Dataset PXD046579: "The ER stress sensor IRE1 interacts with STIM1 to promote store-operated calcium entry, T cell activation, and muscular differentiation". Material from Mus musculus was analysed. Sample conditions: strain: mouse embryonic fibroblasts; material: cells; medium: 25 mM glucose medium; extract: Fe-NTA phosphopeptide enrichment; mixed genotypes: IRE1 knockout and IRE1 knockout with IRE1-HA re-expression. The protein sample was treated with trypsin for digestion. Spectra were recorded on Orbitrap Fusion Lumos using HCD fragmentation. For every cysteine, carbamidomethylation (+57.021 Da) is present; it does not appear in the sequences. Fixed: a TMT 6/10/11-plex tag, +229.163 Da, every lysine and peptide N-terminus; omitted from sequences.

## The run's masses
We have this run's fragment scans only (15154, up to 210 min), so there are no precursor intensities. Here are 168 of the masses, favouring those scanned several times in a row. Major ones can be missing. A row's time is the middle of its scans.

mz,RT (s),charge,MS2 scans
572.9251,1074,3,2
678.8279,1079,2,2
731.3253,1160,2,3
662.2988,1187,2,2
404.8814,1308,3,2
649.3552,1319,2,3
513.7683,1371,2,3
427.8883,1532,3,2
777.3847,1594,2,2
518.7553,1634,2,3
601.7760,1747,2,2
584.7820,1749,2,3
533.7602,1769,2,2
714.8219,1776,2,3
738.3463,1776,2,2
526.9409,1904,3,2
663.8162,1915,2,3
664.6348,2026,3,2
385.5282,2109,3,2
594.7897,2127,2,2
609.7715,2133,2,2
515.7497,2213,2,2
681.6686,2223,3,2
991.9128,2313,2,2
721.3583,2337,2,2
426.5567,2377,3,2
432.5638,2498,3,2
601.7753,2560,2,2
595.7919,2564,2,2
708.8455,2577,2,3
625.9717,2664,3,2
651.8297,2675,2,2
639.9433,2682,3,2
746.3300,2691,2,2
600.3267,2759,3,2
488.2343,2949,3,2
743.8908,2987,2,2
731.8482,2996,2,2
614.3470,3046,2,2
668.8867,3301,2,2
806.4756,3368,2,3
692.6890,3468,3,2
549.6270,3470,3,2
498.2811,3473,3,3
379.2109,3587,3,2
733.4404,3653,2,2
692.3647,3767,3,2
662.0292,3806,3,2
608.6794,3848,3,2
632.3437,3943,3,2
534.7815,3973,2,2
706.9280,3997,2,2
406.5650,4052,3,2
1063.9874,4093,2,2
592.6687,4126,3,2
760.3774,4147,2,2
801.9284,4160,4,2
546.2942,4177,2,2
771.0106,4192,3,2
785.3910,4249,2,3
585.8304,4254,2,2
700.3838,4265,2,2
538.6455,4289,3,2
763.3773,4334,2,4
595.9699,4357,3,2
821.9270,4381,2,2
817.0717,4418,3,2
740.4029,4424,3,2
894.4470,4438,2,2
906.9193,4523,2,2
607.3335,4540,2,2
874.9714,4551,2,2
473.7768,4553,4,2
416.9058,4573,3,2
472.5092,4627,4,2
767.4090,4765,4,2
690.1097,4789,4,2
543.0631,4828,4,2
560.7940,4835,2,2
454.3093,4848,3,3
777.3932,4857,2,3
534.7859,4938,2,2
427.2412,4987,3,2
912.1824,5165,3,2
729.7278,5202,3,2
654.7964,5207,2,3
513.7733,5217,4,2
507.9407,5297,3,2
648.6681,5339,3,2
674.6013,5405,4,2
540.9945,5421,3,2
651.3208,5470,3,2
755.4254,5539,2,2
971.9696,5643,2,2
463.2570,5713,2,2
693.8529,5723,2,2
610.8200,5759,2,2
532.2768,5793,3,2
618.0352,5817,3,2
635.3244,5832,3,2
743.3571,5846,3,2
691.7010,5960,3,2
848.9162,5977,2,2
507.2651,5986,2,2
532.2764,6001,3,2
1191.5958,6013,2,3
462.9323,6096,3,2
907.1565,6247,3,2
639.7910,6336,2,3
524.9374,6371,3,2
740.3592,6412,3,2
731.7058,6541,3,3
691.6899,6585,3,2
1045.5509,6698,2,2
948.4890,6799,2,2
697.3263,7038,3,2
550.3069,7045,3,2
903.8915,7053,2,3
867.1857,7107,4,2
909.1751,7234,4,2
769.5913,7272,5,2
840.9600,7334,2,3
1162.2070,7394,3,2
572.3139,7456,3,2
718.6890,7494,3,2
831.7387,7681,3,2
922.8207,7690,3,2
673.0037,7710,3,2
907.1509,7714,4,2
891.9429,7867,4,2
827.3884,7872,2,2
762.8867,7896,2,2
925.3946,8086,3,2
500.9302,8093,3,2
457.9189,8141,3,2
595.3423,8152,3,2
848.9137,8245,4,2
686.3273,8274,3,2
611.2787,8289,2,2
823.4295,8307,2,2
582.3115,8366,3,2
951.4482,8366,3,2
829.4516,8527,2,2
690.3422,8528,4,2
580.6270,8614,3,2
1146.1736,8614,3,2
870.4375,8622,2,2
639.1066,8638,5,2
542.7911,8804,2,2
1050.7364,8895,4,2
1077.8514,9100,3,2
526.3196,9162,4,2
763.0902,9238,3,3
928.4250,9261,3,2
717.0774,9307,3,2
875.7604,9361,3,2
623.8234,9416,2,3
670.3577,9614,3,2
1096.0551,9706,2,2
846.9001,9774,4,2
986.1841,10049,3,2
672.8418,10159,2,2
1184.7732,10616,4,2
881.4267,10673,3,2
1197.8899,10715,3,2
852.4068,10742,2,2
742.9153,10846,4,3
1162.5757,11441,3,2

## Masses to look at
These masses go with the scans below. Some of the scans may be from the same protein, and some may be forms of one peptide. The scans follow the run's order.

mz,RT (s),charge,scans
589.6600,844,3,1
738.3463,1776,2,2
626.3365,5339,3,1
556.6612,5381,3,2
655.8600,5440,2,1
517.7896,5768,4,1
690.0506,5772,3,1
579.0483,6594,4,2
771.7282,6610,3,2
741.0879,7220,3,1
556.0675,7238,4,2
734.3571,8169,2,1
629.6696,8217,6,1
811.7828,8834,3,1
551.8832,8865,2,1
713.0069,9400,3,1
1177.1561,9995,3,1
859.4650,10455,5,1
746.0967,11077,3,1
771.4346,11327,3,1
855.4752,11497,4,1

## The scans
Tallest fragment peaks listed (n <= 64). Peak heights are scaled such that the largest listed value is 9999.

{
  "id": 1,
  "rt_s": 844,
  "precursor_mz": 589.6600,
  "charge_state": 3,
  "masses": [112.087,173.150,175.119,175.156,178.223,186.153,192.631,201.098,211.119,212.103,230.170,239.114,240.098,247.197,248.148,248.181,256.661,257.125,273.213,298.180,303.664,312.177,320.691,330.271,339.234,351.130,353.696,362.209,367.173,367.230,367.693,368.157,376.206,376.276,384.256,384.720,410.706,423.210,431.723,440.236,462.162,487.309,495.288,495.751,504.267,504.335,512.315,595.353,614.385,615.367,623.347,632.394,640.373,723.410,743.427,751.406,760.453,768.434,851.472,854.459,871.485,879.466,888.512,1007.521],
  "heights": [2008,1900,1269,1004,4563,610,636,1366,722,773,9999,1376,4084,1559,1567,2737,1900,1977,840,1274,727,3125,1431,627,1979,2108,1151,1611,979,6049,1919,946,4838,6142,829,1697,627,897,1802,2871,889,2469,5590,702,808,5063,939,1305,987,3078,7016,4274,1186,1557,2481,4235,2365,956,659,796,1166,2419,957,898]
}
Peaks accounted for: 230.170: cleaved tag, 248.148: b2^2, 257.125: internal QQ, 303.664: b3-NH3^2, 312.177: b3^2, 339.234: a1, 367.230: b1, 367.693: b4-NH3^2, 376.206: b4^2, 376.276: y1, 431.723: b5-NH3^2, 440.236: b5^2, 487.309: y2-NH3, 495.288: b2, 495.751: b6-NH3^2, 504.267: b6^2, 504.335: y2, 595.353: a3, 614.385: y3-H2O, 615.367: y3-NH3, 623.347: b3, 632.394: y3, 723.410: a4, 743.427: y4-NH3, 751.406: b4, 760.453: y4, 851.472: a5, 871.485: y5-NH3, 879.466: b5, 888.512: y5, 1007.521: b6
Proposed sequence: HQQQQQQQQK
ID confidence: 99%
Other possibilities: none close
Protein: Ubiquitin carboxyl-terminal hydrolase 7 (Usp7, Q6A4J8)

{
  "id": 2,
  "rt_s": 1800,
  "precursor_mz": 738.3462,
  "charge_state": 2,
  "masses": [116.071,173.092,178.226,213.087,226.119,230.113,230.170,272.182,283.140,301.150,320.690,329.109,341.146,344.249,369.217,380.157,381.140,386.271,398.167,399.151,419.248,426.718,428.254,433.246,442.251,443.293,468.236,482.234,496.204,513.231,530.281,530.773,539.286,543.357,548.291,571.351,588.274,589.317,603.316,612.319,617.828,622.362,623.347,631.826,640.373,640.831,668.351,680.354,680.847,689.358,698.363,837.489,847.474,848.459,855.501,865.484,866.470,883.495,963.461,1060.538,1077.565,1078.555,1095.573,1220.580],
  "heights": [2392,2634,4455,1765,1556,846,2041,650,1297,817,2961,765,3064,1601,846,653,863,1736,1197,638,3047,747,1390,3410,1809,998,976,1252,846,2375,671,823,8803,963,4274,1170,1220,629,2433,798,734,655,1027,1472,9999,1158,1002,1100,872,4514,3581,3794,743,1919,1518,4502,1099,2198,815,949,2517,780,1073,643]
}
Peaks accounted for: 116.071: y1, 173.092: y2, 213.087: internal PD, 226.119: internal PQ, 230.170: cleaved tag, 283.140: y3-H2O, 301.150: y3, 341.146: internal QPD, 369.217: b5-H3PO4^2, 386.271: b1, 398.167: y4-H2O, 399.151: y4-NH3, 433.246: b6-H3PO4^2, 443.293: b2, 482.234: b6^2, 496.204: y5-NH3, 513.231: y5, 539.286: b8-H3PO4^2, 543.357: a3, 571.351: b3, 588.274: b8^2, 603.316: b9-H3PO4^2, 631.826: b10-H3PO4^2, 640.373: b4-H3PO4, 689.358: prec-H3PO4^2, 865.484: b6-H3PO4, 963.461: b6, 1077.565: b8-H3PO4
Proposed sequence: RGQS(+79.97)PQPDQGP
ID confidence: 99%
Other possibilities: none close
Protein: Retinoic acid receptor gamma (Rarg, P18911)

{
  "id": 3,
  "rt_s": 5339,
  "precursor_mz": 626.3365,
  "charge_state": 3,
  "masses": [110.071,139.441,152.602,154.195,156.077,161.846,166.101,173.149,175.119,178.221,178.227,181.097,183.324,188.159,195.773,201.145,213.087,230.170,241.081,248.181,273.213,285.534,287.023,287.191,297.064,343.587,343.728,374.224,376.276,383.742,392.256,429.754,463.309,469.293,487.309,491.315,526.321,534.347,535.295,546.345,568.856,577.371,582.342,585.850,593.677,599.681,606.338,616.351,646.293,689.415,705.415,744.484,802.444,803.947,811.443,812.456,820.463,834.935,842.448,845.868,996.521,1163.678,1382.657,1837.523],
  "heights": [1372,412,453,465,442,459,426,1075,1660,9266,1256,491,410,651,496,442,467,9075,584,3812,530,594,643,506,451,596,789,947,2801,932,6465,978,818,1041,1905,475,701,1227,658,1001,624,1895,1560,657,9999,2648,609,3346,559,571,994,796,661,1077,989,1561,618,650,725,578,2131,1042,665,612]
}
Peaks accounted for: 175.119: y1, 230.170: cleaved tag, 287.191: b1, 343.728: y4^2, 374.224: b2, 383.742: y5-NH3^2, 392.256: y5^2, 469.293: b3-H2O, 487.309: b3, 582.342: y9-H3PO4^2, 593.677: prec-H3PO4^3, 616.351: b4, 842.448: b6, 996.521: b8-H3PO4, 1163.678: y9-H3PO4
Proposed sequence: GSLEPEAT(+79.97)PPGKR
ID confidence: 99%
Other possibilities: none close
Protein: MPN domain-containing protein (Mpnd, Q3TV65)

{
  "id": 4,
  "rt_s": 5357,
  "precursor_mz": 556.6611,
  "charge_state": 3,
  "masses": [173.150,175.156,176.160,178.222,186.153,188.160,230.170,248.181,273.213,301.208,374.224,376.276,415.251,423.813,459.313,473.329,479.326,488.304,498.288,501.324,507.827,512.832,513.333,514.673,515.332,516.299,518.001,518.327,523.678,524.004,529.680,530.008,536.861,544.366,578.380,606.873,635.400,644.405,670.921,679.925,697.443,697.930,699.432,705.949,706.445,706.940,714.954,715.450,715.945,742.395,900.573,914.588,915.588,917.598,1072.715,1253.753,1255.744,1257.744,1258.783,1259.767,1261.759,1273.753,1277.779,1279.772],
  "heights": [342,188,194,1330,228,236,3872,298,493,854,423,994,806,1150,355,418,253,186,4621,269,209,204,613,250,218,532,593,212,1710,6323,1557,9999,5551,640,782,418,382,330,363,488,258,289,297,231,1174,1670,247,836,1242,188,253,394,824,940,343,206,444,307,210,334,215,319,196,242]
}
Peaks accounted for: 230.170: cleaved tag, 273.213: a1, 301.208: b1, 376.276: y1, 415.251: b2, 423.813: y3^2, 479.326: y4-H2O^2, 498.288: b3-H3PO4, 524.004: prec-H3PO4^3, 536.861: y5^2, 578.380: y6-H3PO4^2, 635.400: y7-H3PO4^2, 697.443: internal PELK, 1072.715: y5
Proposed sequence: ANT(+79.97)PELKK
ID confidence: 99%
Other possibilities: none close
Protein: Protein ECT2 (Ect2, Q07139)

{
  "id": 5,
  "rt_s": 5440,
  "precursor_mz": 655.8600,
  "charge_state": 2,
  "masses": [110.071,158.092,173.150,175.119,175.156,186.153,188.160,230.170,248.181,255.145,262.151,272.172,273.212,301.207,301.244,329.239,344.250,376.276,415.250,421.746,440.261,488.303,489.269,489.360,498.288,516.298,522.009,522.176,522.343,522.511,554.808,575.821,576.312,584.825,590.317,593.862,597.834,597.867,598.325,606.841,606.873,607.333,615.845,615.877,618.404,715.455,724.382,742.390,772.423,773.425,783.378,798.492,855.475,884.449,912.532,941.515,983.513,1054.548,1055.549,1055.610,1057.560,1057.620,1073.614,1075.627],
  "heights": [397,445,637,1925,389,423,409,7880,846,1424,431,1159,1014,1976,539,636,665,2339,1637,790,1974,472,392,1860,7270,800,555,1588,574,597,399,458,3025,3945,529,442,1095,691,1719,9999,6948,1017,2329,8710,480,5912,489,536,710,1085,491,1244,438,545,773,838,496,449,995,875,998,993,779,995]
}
Compared with scan 4, this peptide measures about 357.26 Da lighter. Shared peaks include scan 4's b1, b2 and y1. Shifted by that mass: that scan's y5 to 715.455 (y4 here).
Peaks accounted for: 230.170: cleaved tag, 273.212: a1, 301.207: b1, 376.276: y1, 415.250: b2, 489.360: y2, 498.288: b3-H3PO4, 606.873: prec-H3PO4^2, 618.404: y3, 715.455: y4, 724.382: b5-H3PO4, 798.492: y5-H3PO4, 912.532: y6-H3PO4
Proposed sequence: ANT(+79.97)PELK
ID confidence: 99%
Other possibilities: none close
Protein: Protein ECT2 (Ect2, Q07139)

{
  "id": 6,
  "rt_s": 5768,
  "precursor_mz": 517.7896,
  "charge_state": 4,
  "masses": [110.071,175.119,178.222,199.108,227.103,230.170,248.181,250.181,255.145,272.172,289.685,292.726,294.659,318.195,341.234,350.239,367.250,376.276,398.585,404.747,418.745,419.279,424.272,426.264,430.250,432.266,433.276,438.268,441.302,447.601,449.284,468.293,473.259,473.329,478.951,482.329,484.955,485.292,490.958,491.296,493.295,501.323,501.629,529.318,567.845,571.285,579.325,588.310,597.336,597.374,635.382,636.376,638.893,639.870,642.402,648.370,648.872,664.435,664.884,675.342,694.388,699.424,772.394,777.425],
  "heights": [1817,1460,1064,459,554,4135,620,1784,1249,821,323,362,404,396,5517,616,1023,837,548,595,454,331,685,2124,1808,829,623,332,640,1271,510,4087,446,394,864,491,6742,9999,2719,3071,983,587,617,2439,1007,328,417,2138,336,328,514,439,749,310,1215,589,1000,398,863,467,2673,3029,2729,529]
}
Peaks accounted for: 110.071: immonium H, 175.119: y1, 230.170: cleaved tag, 255.145: y2-NH3, 272.172: y2, 398.585: b7^3, 418.745: b6^2, 430.250: b2, 468.293: y4, 493.295: prec-H3PO4^4, 501.323: a3, 529.318: b3, 567.845: y8-H3PO4^2, 579.325: y5-H2O, 597.336: y5, 597.374: b7^2, 636.376: y9-H3PO4^2, 638.893: b8-H3PO4^2, 642.402: b4, 664.884: y10-H3PO4^2, 694.388: y6, 699.424: b5, 777.425: y7-H3PO4
Proposed sequence: AEVLGHKT(+79.97)PEPVPR
ID confidence: 99%
Other possibilities: none close
Protein: Septin-9 (Septin9, Q80UG5)

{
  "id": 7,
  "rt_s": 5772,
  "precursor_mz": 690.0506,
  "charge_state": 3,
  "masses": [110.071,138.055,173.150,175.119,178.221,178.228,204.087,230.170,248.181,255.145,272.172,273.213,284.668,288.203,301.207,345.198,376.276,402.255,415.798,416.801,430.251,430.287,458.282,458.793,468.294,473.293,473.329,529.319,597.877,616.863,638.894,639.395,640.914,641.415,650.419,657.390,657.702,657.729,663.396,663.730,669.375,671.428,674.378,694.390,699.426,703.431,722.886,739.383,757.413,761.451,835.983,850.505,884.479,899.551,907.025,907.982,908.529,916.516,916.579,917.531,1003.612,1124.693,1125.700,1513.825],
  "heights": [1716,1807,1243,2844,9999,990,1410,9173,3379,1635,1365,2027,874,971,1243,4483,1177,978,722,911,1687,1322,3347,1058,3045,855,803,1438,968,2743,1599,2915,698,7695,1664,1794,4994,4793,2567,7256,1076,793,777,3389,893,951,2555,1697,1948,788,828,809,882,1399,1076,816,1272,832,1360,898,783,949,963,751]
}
The same neutral mass as scan 6, in a different charge state and at about the same time. Shared peaks include scan 6's b2, b3, b5, y1, y2, y4 and y6.
Peaks accounted for: 110.071: immonium H, 175.119: y1, 230.170: cleaved tag, 255.145: y2-NH3, 272.172: y2, 273.213: a1, 301.207: b1, 402.255: a2, 430.251: b2, 468.294: y4, 529.319: b3, 638.894: b8-H3PO4^2, 657.390: prec-H3PO4^3, 671.428: a5, 694.390: y6, 699.426: b5, 884.479: y13^2
Proposed sequence: AEVLGHKT(+79.97)PEPVPR
ID confidence: 99%
Other possibilities: none close
Protein: Septin-9 (Septin9, Q80UG5)

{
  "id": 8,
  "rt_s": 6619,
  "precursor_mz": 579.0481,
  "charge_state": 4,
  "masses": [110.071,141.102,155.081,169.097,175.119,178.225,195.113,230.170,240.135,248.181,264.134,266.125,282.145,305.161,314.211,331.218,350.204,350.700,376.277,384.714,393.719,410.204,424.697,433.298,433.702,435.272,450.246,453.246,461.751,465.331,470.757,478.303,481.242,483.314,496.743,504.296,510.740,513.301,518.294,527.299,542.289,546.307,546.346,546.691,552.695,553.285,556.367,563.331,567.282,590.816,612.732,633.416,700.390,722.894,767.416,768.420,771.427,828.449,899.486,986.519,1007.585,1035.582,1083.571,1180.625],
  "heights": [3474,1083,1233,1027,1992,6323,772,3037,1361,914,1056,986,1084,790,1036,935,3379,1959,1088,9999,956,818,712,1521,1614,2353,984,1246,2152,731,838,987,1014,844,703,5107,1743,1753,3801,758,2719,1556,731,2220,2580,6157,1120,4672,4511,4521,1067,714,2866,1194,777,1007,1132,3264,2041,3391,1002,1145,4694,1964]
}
Peaks accounted for: 110.071: immonium H, 155.081: internal PG, 175.119: y1, 195.113: internal PP, 230.170: cleaved tag, 264.134: internal PPS-H2O, 266.125: internal HQ, 282.145: internal PPS, 305.161: y2-NH3, 331.218: b1, 350.204: b4^2, 350.700: y5^2, 384.714: b5-H3PO4^2, 410.204: internal PPSAG, 424.697: b5-H2O^2, 433.702: b5^2, 435.272: y3, 450.246: y8^2, 461.751: b7-H3PO4^2, 481.242: internal PPSAGA, 510.740: b7^2, 518.294: b8-H3PO4^2, 542.289: y10^2, 546.307: y4-NH3, 563.331: y4, 567.282: b8^2, 590.816: y11^2, 700.390: y5, 722.894: b13-H3PO4^2, 768.420: b5-H3PO4, 771.427: y6, 828.449: y7, 899.486: y8, 986.519: y9, 1035.582: b8-H3PO4, 1083.571: y10, 1180.625: y11
Proposed sequence: TPRDS(+79.97)PGIPPSAGAHQLFR
ID confidence: 99%
Other possibilities: none close
Protein: Ribosomal protein S6 kinase alpha-1 (Rps6ka1, P18653)

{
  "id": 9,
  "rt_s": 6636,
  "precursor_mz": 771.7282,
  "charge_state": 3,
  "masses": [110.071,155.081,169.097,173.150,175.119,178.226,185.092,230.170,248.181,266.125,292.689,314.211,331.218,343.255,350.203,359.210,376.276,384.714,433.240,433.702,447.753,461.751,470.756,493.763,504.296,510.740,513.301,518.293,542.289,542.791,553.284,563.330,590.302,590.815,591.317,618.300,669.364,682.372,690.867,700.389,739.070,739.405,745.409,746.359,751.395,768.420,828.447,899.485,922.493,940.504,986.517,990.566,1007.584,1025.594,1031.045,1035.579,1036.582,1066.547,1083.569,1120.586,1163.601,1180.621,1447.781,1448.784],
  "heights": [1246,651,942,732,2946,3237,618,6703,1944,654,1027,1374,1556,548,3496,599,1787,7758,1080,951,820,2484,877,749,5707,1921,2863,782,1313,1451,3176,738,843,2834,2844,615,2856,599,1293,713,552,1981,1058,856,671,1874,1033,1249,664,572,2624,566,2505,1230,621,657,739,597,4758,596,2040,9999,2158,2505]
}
Same neutral mass as scan 8, at another charge and at about the same time. Recurring here: that scan's y5, y7, y8, y9, y10, y10^2, y11 and y11^2.
Peaks accounted for: 110.071: immonium H, 155.081: internal PG, 175.119: y1, 185.092: internal PS, 230.170: cleaved tag, 266.125: internal HQ, 292.689: b3^2, 331.218: b1, 350.203: b4^2, 384.714: b5-H3PO4^2, 433.240: b6-H3PO4^2, 433.702: b5^2, 461.751: b7-H3PO4^2, 493.763: y9^2, 510.740: b7^2, 518.293: b8-H3PO4^2, 542.289: y10^2, 542.791: y10^2 13C, 563.330: y4, 590.815: y11^2, 591.317: y11^2 13C, 682.372: b4-NH3, 700.389: y5, 739.070: prec-H3PO4^3, 768.420: b5-H3PO4, 828.447: y7, 899.485: y8, 922.493: b7-H3PO4, 986.517: y9, 1035.579: b8-H3PO4, 1036.582: b8-H3PO4 13C, 1066.547: y10-NH3, 1083.569: y10, 1163.601: y11-NH3, 1180.621: y11, 1447.781: y14, 1448.784: y14 13C
Proposed sequence: TPRDS(+79.97)PGIPPSAGAHQLFR
ID confidence: 99%
Other possibilities: none close
Protein: Ribosomal protein S6 kinase alpha-1 (Rps6ka1, P18653)

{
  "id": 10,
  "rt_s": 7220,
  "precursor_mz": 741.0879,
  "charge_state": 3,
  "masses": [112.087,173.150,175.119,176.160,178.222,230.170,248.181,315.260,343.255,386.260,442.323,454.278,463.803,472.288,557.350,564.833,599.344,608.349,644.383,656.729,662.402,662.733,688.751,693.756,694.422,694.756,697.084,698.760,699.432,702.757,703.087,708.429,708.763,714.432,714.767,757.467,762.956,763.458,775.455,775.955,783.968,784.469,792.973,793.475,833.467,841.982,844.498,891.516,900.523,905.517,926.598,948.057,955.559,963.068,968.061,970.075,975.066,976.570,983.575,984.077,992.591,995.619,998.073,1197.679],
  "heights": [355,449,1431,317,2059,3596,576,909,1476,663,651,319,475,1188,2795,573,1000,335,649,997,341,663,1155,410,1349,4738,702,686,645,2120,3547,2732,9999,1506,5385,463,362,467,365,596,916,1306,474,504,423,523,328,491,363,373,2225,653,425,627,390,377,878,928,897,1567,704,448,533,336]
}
Peaks accounted for: 112.087: immonium R-NH3, 175.119: y1, 230.170: cleaved tag, 315.260: a1, 343.255: b1, 442.323: b2, 454.278: y4-H2O, 463.803: y6^2, 472.288: y4, 557.350: b3, 564.833: b8^2, 599.344: b9-H3PO4^2, 644.383: b4, 708.429: prec-H3PO4^3, 757.467: b5, 783.968: y12-H3PO4^2, 784.469: y12-H3PO4^2 13C, 844.498: b6, 926.598: y6, 995.619: y7-H3PO4, 1197.679: b9-H3PO4
Proposed sequence: LVDSLSQRS(+79.97)PKPSLR
ID confidence: 99%
Other possibilities: none close
Protein: Septin-9 (Septin9, Q80UG5)

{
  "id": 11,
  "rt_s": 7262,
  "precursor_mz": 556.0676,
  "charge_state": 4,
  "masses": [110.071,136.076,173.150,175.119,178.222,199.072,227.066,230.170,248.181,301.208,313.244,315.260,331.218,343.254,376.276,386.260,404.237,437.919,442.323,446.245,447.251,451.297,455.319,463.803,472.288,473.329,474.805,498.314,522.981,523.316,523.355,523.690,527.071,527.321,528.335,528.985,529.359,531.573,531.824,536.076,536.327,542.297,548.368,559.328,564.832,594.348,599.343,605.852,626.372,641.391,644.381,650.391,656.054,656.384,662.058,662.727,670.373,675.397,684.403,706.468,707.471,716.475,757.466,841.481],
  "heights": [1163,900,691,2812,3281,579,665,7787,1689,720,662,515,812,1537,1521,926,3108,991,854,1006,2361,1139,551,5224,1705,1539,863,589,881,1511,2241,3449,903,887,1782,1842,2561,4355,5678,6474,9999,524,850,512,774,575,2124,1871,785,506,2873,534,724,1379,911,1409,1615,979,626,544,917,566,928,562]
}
The same neutral mass as scan 10, at another charge. Shared peaks include that scan's b1, b2, b4, b5, b8^2, y1, y4 and y6^2.
Peaks accounted for: 175.119: y1, 230.170: cleaved tag, 315.260: a1, 343.254: b1, 442.323: b2, 463.803: y6^2, 472.288: y4, 498.314: y7-H3PO4^2, 529.359: a3, 531.573: prec-H3PO4^4, 531.824: prec-H3PO4^4 13C, 564.832: b8^2, 599.343: b9-H3PO4^2, 626.372: b4-H2O, 644.381: b4, 757.466: b5, 841.481: y13-H3PO4^2
Proposed sequence: LVDSLSQRS(+79.97)PKPSLR
ID confidence: 98%
Other possibilities: none close
Protein: Septin-9 (Septin9, Q80UG5)

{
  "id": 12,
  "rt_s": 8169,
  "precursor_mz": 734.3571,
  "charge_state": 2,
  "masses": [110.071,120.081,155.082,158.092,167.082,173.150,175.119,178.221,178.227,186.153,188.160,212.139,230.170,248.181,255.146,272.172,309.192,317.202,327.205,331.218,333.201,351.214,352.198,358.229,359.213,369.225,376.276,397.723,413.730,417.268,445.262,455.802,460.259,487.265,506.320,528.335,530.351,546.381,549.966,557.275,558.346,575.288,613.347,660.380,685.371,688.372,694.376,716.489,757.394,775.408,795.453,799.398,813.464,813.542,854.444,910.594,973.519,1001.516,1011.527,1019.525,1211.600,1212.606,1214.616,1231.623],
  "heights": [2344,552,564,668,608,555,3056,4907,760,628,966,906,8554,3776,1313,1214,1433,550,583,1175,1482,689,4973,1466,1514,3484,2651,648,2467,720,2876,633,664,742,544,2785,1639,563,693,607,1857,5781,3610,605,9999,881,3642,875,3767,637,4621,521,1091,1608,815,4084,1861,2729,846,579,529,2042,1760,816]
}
Peaks accounted for: 120.081: immonium F, 158.092: y1-NH3, 175.119: y1, 230.170: cleaved tag, 255.146: y2-NH3, 272.172: y2, 331.218: a1, 351.214: y3-H2O, 352.198: y3-NH3, 359.213: b1, 369.225: y3, 460.259: b2, 557.275: b3-H2O, 575.288: b3, 613.347: y5, 660.380: a4, 685.371: prec-H3PO4^2, 688.372: b4, 757.394: b5-H3PO4, 795.453: y7-H3PO4, 854.444: b6-H3PO4, 1001.516: b7-H3PO4, 1011.527: y9-H3PO4
Proposed sequence: ETDLS(+79.97)PFPPR
ID confidence: 99%
Other possibilities: none close
Protein: Protein ECT2 (Ect2, Q07139)

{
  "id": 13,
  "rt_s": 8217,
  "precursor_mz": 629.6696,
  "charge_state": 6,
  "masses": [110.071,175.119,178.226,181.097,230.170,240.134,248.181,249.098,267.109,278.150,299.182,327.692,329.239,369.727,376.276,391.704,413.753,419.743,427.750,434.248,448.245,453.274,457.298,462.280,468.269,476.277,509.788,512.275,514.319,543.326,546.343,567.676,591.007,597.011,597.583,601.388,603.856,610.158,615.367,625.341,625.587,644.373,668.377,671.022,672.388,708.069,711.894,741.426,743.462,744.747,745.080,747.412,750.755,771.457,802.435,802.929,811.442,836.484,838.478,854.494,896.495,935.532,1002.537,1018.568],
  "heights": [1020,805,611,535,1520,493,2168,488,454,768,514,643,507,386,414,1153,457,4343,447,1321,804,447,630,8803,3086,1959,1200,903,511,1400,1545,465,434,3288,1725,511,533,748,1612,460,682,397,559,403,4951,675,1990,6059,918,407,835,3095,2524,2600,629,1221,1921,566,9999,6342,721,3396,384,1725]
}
Peaks accounted for: 230.170: cleaved tag, 376.276: y1, 448.245: b5^2, 476.277: y6^2, 625.341: b9^2, 668.377: y3, 747.412: y4-H2O
Proposed sequence: YQAFREAPGRLSEPDQFVLQM(+15.99)LSVPEYK
ID confidence: 60%
Other possibilities: none close
Protein: Delphilin (Grid2ip, Q0QWG9), if the peptide is right

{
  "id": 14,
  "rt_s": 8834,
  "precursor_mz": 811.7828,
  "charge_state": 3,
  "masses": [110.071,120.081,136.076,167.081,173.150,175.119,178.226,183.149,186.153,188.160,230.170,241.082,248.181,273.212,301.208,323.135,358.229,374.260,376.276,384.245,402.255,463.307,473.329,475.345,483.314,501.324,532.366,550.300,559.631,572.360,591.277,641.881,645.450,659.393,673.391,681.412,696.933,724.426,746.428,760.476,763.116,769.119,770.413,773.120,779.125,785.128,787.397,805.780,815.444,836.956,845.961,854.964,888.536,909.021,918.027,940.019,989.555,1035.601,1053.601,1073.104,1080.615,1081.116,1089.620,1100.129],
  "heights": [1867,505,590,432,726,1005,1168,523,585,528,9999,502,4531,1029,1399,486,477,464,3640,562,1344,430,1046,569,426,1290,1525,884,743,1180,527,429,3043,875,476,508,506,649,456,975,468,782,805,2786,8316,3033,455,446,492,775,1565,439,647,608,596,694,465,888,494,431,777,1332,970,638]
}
Peaks accounted for: 120.081: immonium F, 230.170: cleaved tag, 273.212: a1, 301.208: b1, 374.260: a2, 376.276: y1, 384.245: b2-H2O, 402.255: b2, 473.329: a3, 475.345: y2, 483.314: b3-H2O, 501.324: b3, 532.366: y3, 572.360: b4, 645.450: y4, 659.393: b5, 696.933: y8^2, 724.426: b10-H3PO4^2, 746.428: b6, 760.476: y5, 779.125: prec-H3PO4^3, 805.780: prec-H2O^3, 815.444: b7-H3PO4, 845.961: b12-H3PO4^2, 888.536: y6, 918.027: y13-H3PO4^2, 1035.601: y7
Proposed sequence: ATVASSS(+79.97)QKFQDLGVK
ID confidence: 80%
Other possibilities: ATVASS(+79.97)SQKFQDLGVK - 15%
Too few site-determining ions to place the modification firmly.
Protein: Septin-9 (Septin9, Q80UG5)

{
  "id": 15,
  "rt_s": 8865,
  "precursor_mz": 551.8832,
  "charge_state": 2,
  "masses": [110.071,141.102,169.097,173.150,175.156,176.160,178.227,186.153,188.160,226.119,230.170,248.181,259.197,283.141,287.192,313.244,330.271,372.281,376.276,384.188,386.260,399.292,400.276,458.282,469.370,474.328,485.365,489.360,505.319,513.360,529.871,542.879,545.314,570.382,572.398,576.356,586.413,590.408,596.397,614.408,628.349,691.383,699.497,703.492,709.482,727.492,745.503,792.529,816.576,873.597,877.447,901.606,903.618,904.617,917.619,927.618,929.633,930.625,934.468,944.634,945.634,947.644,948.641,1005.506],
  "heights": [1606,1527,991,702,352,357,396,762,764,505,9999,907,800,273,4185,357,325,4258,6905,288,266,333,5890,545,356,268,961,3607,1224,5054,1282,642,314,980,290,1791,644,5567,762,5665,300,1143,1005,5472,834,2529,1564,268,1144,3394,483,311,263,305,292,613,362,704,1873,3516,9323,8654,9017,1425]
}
Peaks accounted for: none made
Proposed sequence: unidentified

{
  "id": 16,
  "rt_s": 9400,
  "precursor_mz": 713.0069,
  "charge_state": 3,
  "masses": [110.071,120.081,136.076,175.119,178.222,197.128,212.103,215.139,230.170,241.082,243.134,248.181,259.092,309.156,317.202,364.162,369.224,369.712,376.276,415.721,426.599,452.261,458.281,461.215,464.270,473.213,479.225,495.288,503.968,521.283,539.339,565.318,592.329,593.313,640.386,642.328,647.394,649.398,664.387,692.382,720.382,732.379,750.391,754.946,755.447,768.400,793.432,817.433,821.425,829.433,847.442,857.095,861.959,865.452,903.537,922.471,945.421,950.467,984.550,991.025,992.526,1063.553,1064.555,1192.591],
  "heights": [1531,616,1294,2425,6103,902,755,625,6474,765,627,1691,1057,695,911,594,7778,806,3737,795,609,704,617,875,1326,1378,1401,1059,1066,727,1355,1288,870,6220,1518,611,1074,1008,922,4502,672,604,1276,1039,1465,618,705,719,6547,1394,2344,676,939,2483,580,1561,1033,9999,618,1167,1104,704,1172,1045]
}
Peaks accounted for: 120.081: immonium F, 175.119: y1, 212.103: internal PN, 215.139: internal EI-CO, 230.170: cleaved tag, 241.082: internal EE-H2O, 243.134: internal EI, 259.092: internal EE, 309.156: internal PPN, 317.202: b1, 369.224: y3, 452.261: y4-H3PO4, 464.270: b2, 473.213: y8^2, 565.318: a3, 593.313: b3, 664.387: a4, 692.382: b4, 750.391: y7-H3PO4, 793.432: a5, 821.425: b5, 847.442: y8-H3PO4, 922.471: a6, 945.421: y8, 950.467: b6, 1063.553: b7, 1192.591: b8
Proposed sequence: SFEVEEIEPPNST(+79.97)PPR
ID confidence: 90%
Other possibilities: SFEVEEIEPPNS(+79.97)TPPR - 5%
Too few site-determining ions to place the modification firmly.
Protein: Septin-9 (Septin9, Q80UG5)

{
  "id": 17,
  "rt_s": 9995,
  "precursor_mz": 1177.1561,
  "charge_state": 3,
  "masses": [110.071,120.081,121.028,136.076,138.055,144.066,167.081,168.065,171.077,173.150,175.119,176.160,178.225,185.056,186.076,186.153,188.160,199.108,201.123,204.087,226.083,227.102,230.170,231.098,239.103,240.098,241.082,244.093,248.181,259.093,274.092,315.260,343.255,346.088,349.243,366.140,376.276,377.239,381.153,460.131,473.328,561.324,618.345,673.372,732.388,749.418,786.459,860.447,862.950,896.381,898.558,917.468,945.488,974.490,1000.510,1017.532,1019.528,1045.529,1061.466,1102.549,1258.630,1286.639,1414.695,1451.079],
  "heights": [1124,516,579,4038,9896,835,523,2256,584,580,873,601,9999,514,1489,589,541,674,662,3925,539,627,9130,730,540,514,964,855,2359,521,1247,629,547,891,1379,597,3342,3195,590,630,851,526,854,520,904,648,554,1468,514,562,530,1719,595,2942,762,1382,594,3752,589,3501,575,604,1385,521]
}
Peaks accounted for: 120.081: immonium F, 136.076: immonium Y, 230.170: cleaved tag, 239.103: y2, 346.088: internal DDD, 349.243: a1, 377.239: b1, 460.131: internal DNDD, 561.324: b3, 618.345: b4, 732.388: b5, 860.447: b6, 917.468: b7, 974.490: b8, 1017.532: a9, 1045.529: b9, 1102.549: b10, 1258.630: a12, 1286.639: b12, 1414.695: b13
Proposed sequence: FPSGNQGGAGPSQGSGGGTGGS(+79.97)VYTEDNDDDLYG
ID confidence: 30%
Other possibilities: FPSGNQGGAGPSQGS(+79.97)GGGTGGSVYTEDNDDDLYG - 25%; FPSGNQGGAGPSQGSGGGT(+79.97)GGSVYTEDNDDDLYG - 15%; FPSGNQGGAGPSQGSGGGTGGSVYT(+79.97)EDNDDDLYG - 15%
Too few site-determining ions to place the modification firmly.
Protein: Transitional endoplasmic reticulum ATPase (Vcp, Q01853), if the peptide is right

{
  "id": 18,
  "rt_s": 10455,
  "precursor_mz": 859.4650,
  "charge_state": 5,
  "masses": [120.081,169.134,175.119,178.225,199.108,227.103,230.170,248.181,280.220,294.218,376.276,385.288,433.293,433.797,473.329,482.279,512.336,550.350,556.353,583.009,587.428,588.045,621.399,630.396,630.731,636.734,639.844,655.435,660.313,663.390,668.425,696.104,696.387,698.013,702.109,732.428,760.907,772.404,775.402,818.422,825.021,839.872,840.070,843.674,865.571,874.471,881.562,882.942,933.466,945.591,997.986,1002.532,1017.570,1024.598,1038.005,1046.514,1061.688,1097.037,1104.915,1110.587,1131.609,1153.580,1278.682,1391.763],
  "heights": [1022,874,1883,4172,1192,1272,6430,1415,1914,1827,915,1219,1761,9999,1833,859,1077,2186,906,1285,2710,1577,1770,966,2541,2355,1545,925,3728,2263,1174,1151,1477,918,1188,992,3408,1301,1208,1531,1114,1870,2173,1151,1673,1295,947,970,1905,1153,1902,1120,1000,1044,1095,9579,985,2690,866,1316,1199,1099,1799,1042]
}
Peaks accounted for: 120.081: immonium F, 175.119: y1, 199.108: internal TP, 227.103: internal PE, 230.170: cleaved tag, 294.218: b1^2, 433.797: b4-H3PO4^2, 583.009: b9^3, 587.428: b1, 639.844: y8^2, 660.313: y5, 663.390: b11^3, 696.387: y9^2, 698.013: y15^3, 760.907: y10^2, 818.422: y11^2, 825.021: b9-H3PO4^2, 839.872: prec-H3PO4^5, 840.070: prec-H3PO4^5 13C, 881.562: b10-H3PO4^2, 882.942: y12^2, 933.466: y13^2, 945.591: b11-H3PO4^2, 997.986: y14^2, 1017.570: y6, 1038.005: y15-NH3^2, 1046.514: y15^2, 1097.037: y16^2, 1110.587: y24^3, 1131.609: y7, 1153.580: y17^2, 1278.682: y8, 1391.763: y9
Proposed sequence: KPLS(+79.97)PVKDNIQLTPETEDEIFNKPECVR
ID confidence: 99%
Other possibilities: none close
Protein: Exonuclease 1 (Exo1, Q9QZ11)

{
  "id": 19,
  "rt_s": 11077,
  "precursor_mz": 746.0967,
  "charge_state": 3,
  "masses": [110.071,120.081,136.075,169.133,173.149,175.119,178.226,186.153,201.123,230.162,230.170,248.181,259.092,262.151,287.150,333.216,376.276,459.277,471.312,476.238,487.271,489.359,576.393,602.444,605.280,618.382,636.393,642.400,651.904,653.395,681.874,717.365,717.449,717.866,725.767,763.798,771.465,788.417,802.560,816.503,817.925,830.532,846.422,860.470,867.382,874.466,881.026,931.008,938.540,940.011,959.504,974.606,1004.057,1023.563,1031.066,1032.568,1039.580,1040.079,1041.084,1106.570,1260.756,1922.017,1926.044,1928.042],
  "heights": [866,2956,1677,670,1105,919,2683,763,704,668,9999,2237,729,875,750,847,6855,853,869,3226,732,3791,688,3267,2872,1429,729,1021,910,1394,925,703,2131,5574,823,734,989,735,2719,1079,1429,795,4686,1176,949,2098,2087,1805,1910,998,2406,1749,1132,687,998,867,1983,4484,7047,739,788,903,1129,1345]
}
Peaks accounted for: 120.081: immonium F, 201.123: internal TV, 230.170: cleaved tag, 333.216: a1, 376.276: y1, 476.238: b2, 489.359: y2, 602.444: y3, 605.280: b3, 717.866: b10^2, 802.560: y5, 816.503: y12^2, 817.925: b12^2, 846.422: b5, 874.466: b13^2, 881.026: y13^2, 931.008: b14^2, 938.540: y14^2, 959.504: b6, 974.606: y7, 1106.570: b7, 1260.756: y9-NH3
Proposed sequence: MDELQLFRGDTVLLK
ID confidence: 99%
Other possibilities: none close
Protein: Transitional endoplasmic reticulum ATPase (Vcp, Q01853)

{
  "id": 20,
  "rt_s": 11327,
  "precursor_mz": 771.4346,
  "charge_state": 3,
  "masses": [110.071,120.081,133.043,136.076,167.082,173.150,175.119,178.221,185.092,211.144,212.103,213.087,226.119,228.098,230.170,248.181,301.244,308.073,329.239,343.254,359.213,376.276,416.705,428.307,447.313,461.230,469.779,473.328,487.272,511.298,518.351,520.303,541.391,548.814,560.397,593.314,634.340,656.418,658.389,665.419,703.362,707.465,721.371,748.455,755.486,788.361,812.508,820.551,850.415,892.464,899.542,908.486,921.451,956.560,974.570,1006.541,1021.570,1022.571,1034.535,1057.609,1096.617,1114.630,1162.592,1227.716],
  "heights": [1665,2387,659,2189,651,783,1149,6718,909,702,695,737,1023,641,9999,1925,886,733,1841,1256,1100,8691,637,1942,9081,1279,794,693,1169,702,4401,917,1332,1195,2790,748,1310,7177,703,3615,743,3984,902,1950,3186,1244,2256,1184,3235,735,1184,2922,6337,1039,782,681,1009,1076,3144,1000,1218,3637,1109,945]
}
Peaks accounted for: 120.081: immonium F, 133.043: immonium C(cam), 230.170: cleaved tag, 301.244: a1, 308.073: internal CM(+15.99), 329.239: b1, 376.276: y1, 428.307: b2, 447.313: y2, 518.351: y3, 541.391: b3, 656.418: b4, 665.419: y4, 748.455: y5-CH4SO, 755.486: b5, 812.508: b6, 899.542: b7, 908.486: y6-CH4SO, 956.560: b8, 1021.570: y7-CH4SO, 1022.571: y7-CH4SO 13C, 1057.609: b9, 1096.617: b10-H2O, 1114.630: b10, 1227.716: b11
Proposed sequence: VVLDVGSGTGILCM(+15.99)FAAK
ID confidence: 90%
Other possibilities: none close
Protein: Protein arginine N-methyltransferase 1 (Prmt1, Q9JIF0)
Probable second peptide in the scan: EQFSEALQTTQIFLAK, charge 3, m/z 771.43; its peaks: 487.272: b2, 560.397: y3, 634.340: b3, 707.465: y4, 721.371: b4, 820.551: y5, 850.415: b5, 921.451: b6, 1034.535: b7, 1162.592: b8

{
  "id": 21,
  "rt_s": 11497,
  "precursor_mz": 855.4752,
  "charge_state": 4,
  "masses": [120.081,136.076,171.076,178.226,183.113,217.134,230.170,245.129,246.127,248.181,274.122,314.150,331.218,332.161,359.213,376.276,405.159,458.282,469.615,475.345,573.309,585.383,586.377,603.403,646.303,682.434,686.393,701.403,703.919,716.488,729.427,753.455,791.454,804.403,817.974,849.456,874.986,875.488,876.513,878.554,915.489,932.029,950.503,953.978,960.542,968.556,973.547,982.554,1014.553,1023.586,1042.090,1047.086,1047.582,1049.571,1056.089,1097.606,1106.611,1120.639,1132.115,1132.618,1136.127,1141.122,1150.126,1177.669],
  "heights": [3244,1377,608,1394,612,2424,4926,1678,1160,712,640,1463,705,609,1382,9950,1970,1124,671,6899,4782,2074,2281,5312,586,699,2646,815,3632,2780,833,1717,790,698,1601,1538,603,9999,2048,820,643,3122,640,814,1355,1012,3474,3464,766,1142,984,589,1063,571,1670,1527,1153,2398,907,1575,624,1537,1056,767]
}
Peaks accounted for: 120.081: immonium F, 136.076: immonium Y, 217.134: internal PF-CO, 230.170: cleaved tag, 245.129: internal PF, 246.127: internal CL-CO, 274.122: internal CL, 314.150: internal SPF-H2O, 331.218: a1, 332.161: internal SPF, 359.213: b1, 376.276: y1, 405.159: internal PFC, 458.282: b2, 475.345: y2, 573.309: b3, 586.377: y3-NH3, 603.403: y3, 646.303: internal PFCLQ, 686.393: b4, 701.403: internal KVED, 703.919: b8^2, 716.488: y4, 753.455: b9^2, 817.974: b10^2, 849.456: b5, 875.488: b11^2, 876.513: y5, 932.029: b12^2, 950.503: b6, 973.547: b13-H2O^2, 982.554: b13^2, 1023.586: y6, 1047.086: b14-H2O^2, 1047.582: b14-NH3^2, 1049.571: b7, 1056.089: b14^2, 1097.606: b15-H2O^2, 1106.611: b15^2, 1120.639: y7, 1141.122: b16-H2O^2, 1150.126: b16^2
Proposed sequence: EVDIYTVKVEDLTFTSPFCLQVK
ID confidence: 99%
Other possibilities: none close
Protein: Protein arginine N-methyltransferase 1 (Prmt1, Q9JIF0)

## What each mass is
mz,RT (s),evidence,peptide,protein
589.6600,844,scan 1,HQQQQQQQQK,Usp7
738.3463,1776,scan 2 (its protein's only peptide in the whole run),RGQS(+79.97)PQPDQGP,Rarg (rests on one peptide)
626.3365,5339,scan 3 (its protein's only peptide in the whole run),GSLEPEAT(+79.97)PPGKR,Mpnd (rests on one peptide)
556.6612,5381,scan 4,ANT(+79.97)PELKK,Ect2
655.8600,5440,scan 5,ANT(+79.97)PELK,Ect2
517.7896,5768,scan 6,AEVLGHKT(+79.97)PEPVPR,Septin9
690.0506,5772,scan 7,AEVLGHKT(+79.97)PEPVPR,Septin9
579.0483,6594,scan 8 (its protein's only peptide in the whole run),TPRDS(+79.97)PGIPPSAGAHQLFR,Rps6ka1 (rests on one peptide)
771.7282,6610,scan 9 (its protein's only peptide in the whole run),TPRDS(+79.97)PGIPPSAGAHQLFR,Rps6ka1 (rests on one peptide)
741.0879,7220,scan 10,LVDSLSQRS(+79.97)PKPSLR,Septin9
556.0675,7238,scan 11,LVDSLSQRS(+79.97)PKPSLR,Septin9
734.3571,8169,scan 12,ETDLS(+79.97)PFPPR,Ect2
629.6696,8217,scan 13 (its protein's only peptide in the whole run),YQAFREAPGRLSEPDQFVLQM(+15.99)LSVPEYK (uncertain),"Grid2ip, if the peptide is right (rests on one peptide)"
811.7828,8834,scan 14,ATVASSS(+79.97)QKFQDLGVK (site uncertain),Septin9
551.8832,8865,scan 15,no label,-
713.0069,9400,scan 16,SFEVEEIEPPNST(+79.97)PPR (site uncertain),Septin9
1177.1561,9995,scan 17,FPSGNQGGAGPSQGSGGGTGGS(+79.97)VYTEDNDDDLYG (only a guess),"Vcp, if the peptide is right"
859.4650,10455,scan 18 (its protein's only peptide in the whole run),KPLS(+79.97)PVKDNIQLTPETEDEIFNKPECVR,Exo1 (rests on one peptide)
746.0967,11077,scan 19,MDELQLFRGDTVLLK,Vcp
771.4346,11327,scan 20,VVLDVGSGTGILCM(+15.99)FAAK,Prmt1
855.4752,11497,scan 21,EVDIYTVKVEDLTFTSPFCLQVK,Prmt1

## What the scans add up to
- Scans 4, 5 and 12: 3 peptides of Protein ECT2 (Ect2, Q07139). These scans cover residues 357-364 and 393-402 of its 913 residues.
- Scans 6, 7, 10, 11, 14 and 16: 4 peptides of Septin-9 (Septin9, Q80UG5). These scans cover residues 30-45, 54-69, 77-91 and 136-149 of its 583 residues.
- Scans 20 and 21: 2 peptides of Protein arginine N-methyltransferase 1 (Prmt1, Q9JIF0). These scans cover residues 91-108 and 254-276 of its 371 residues.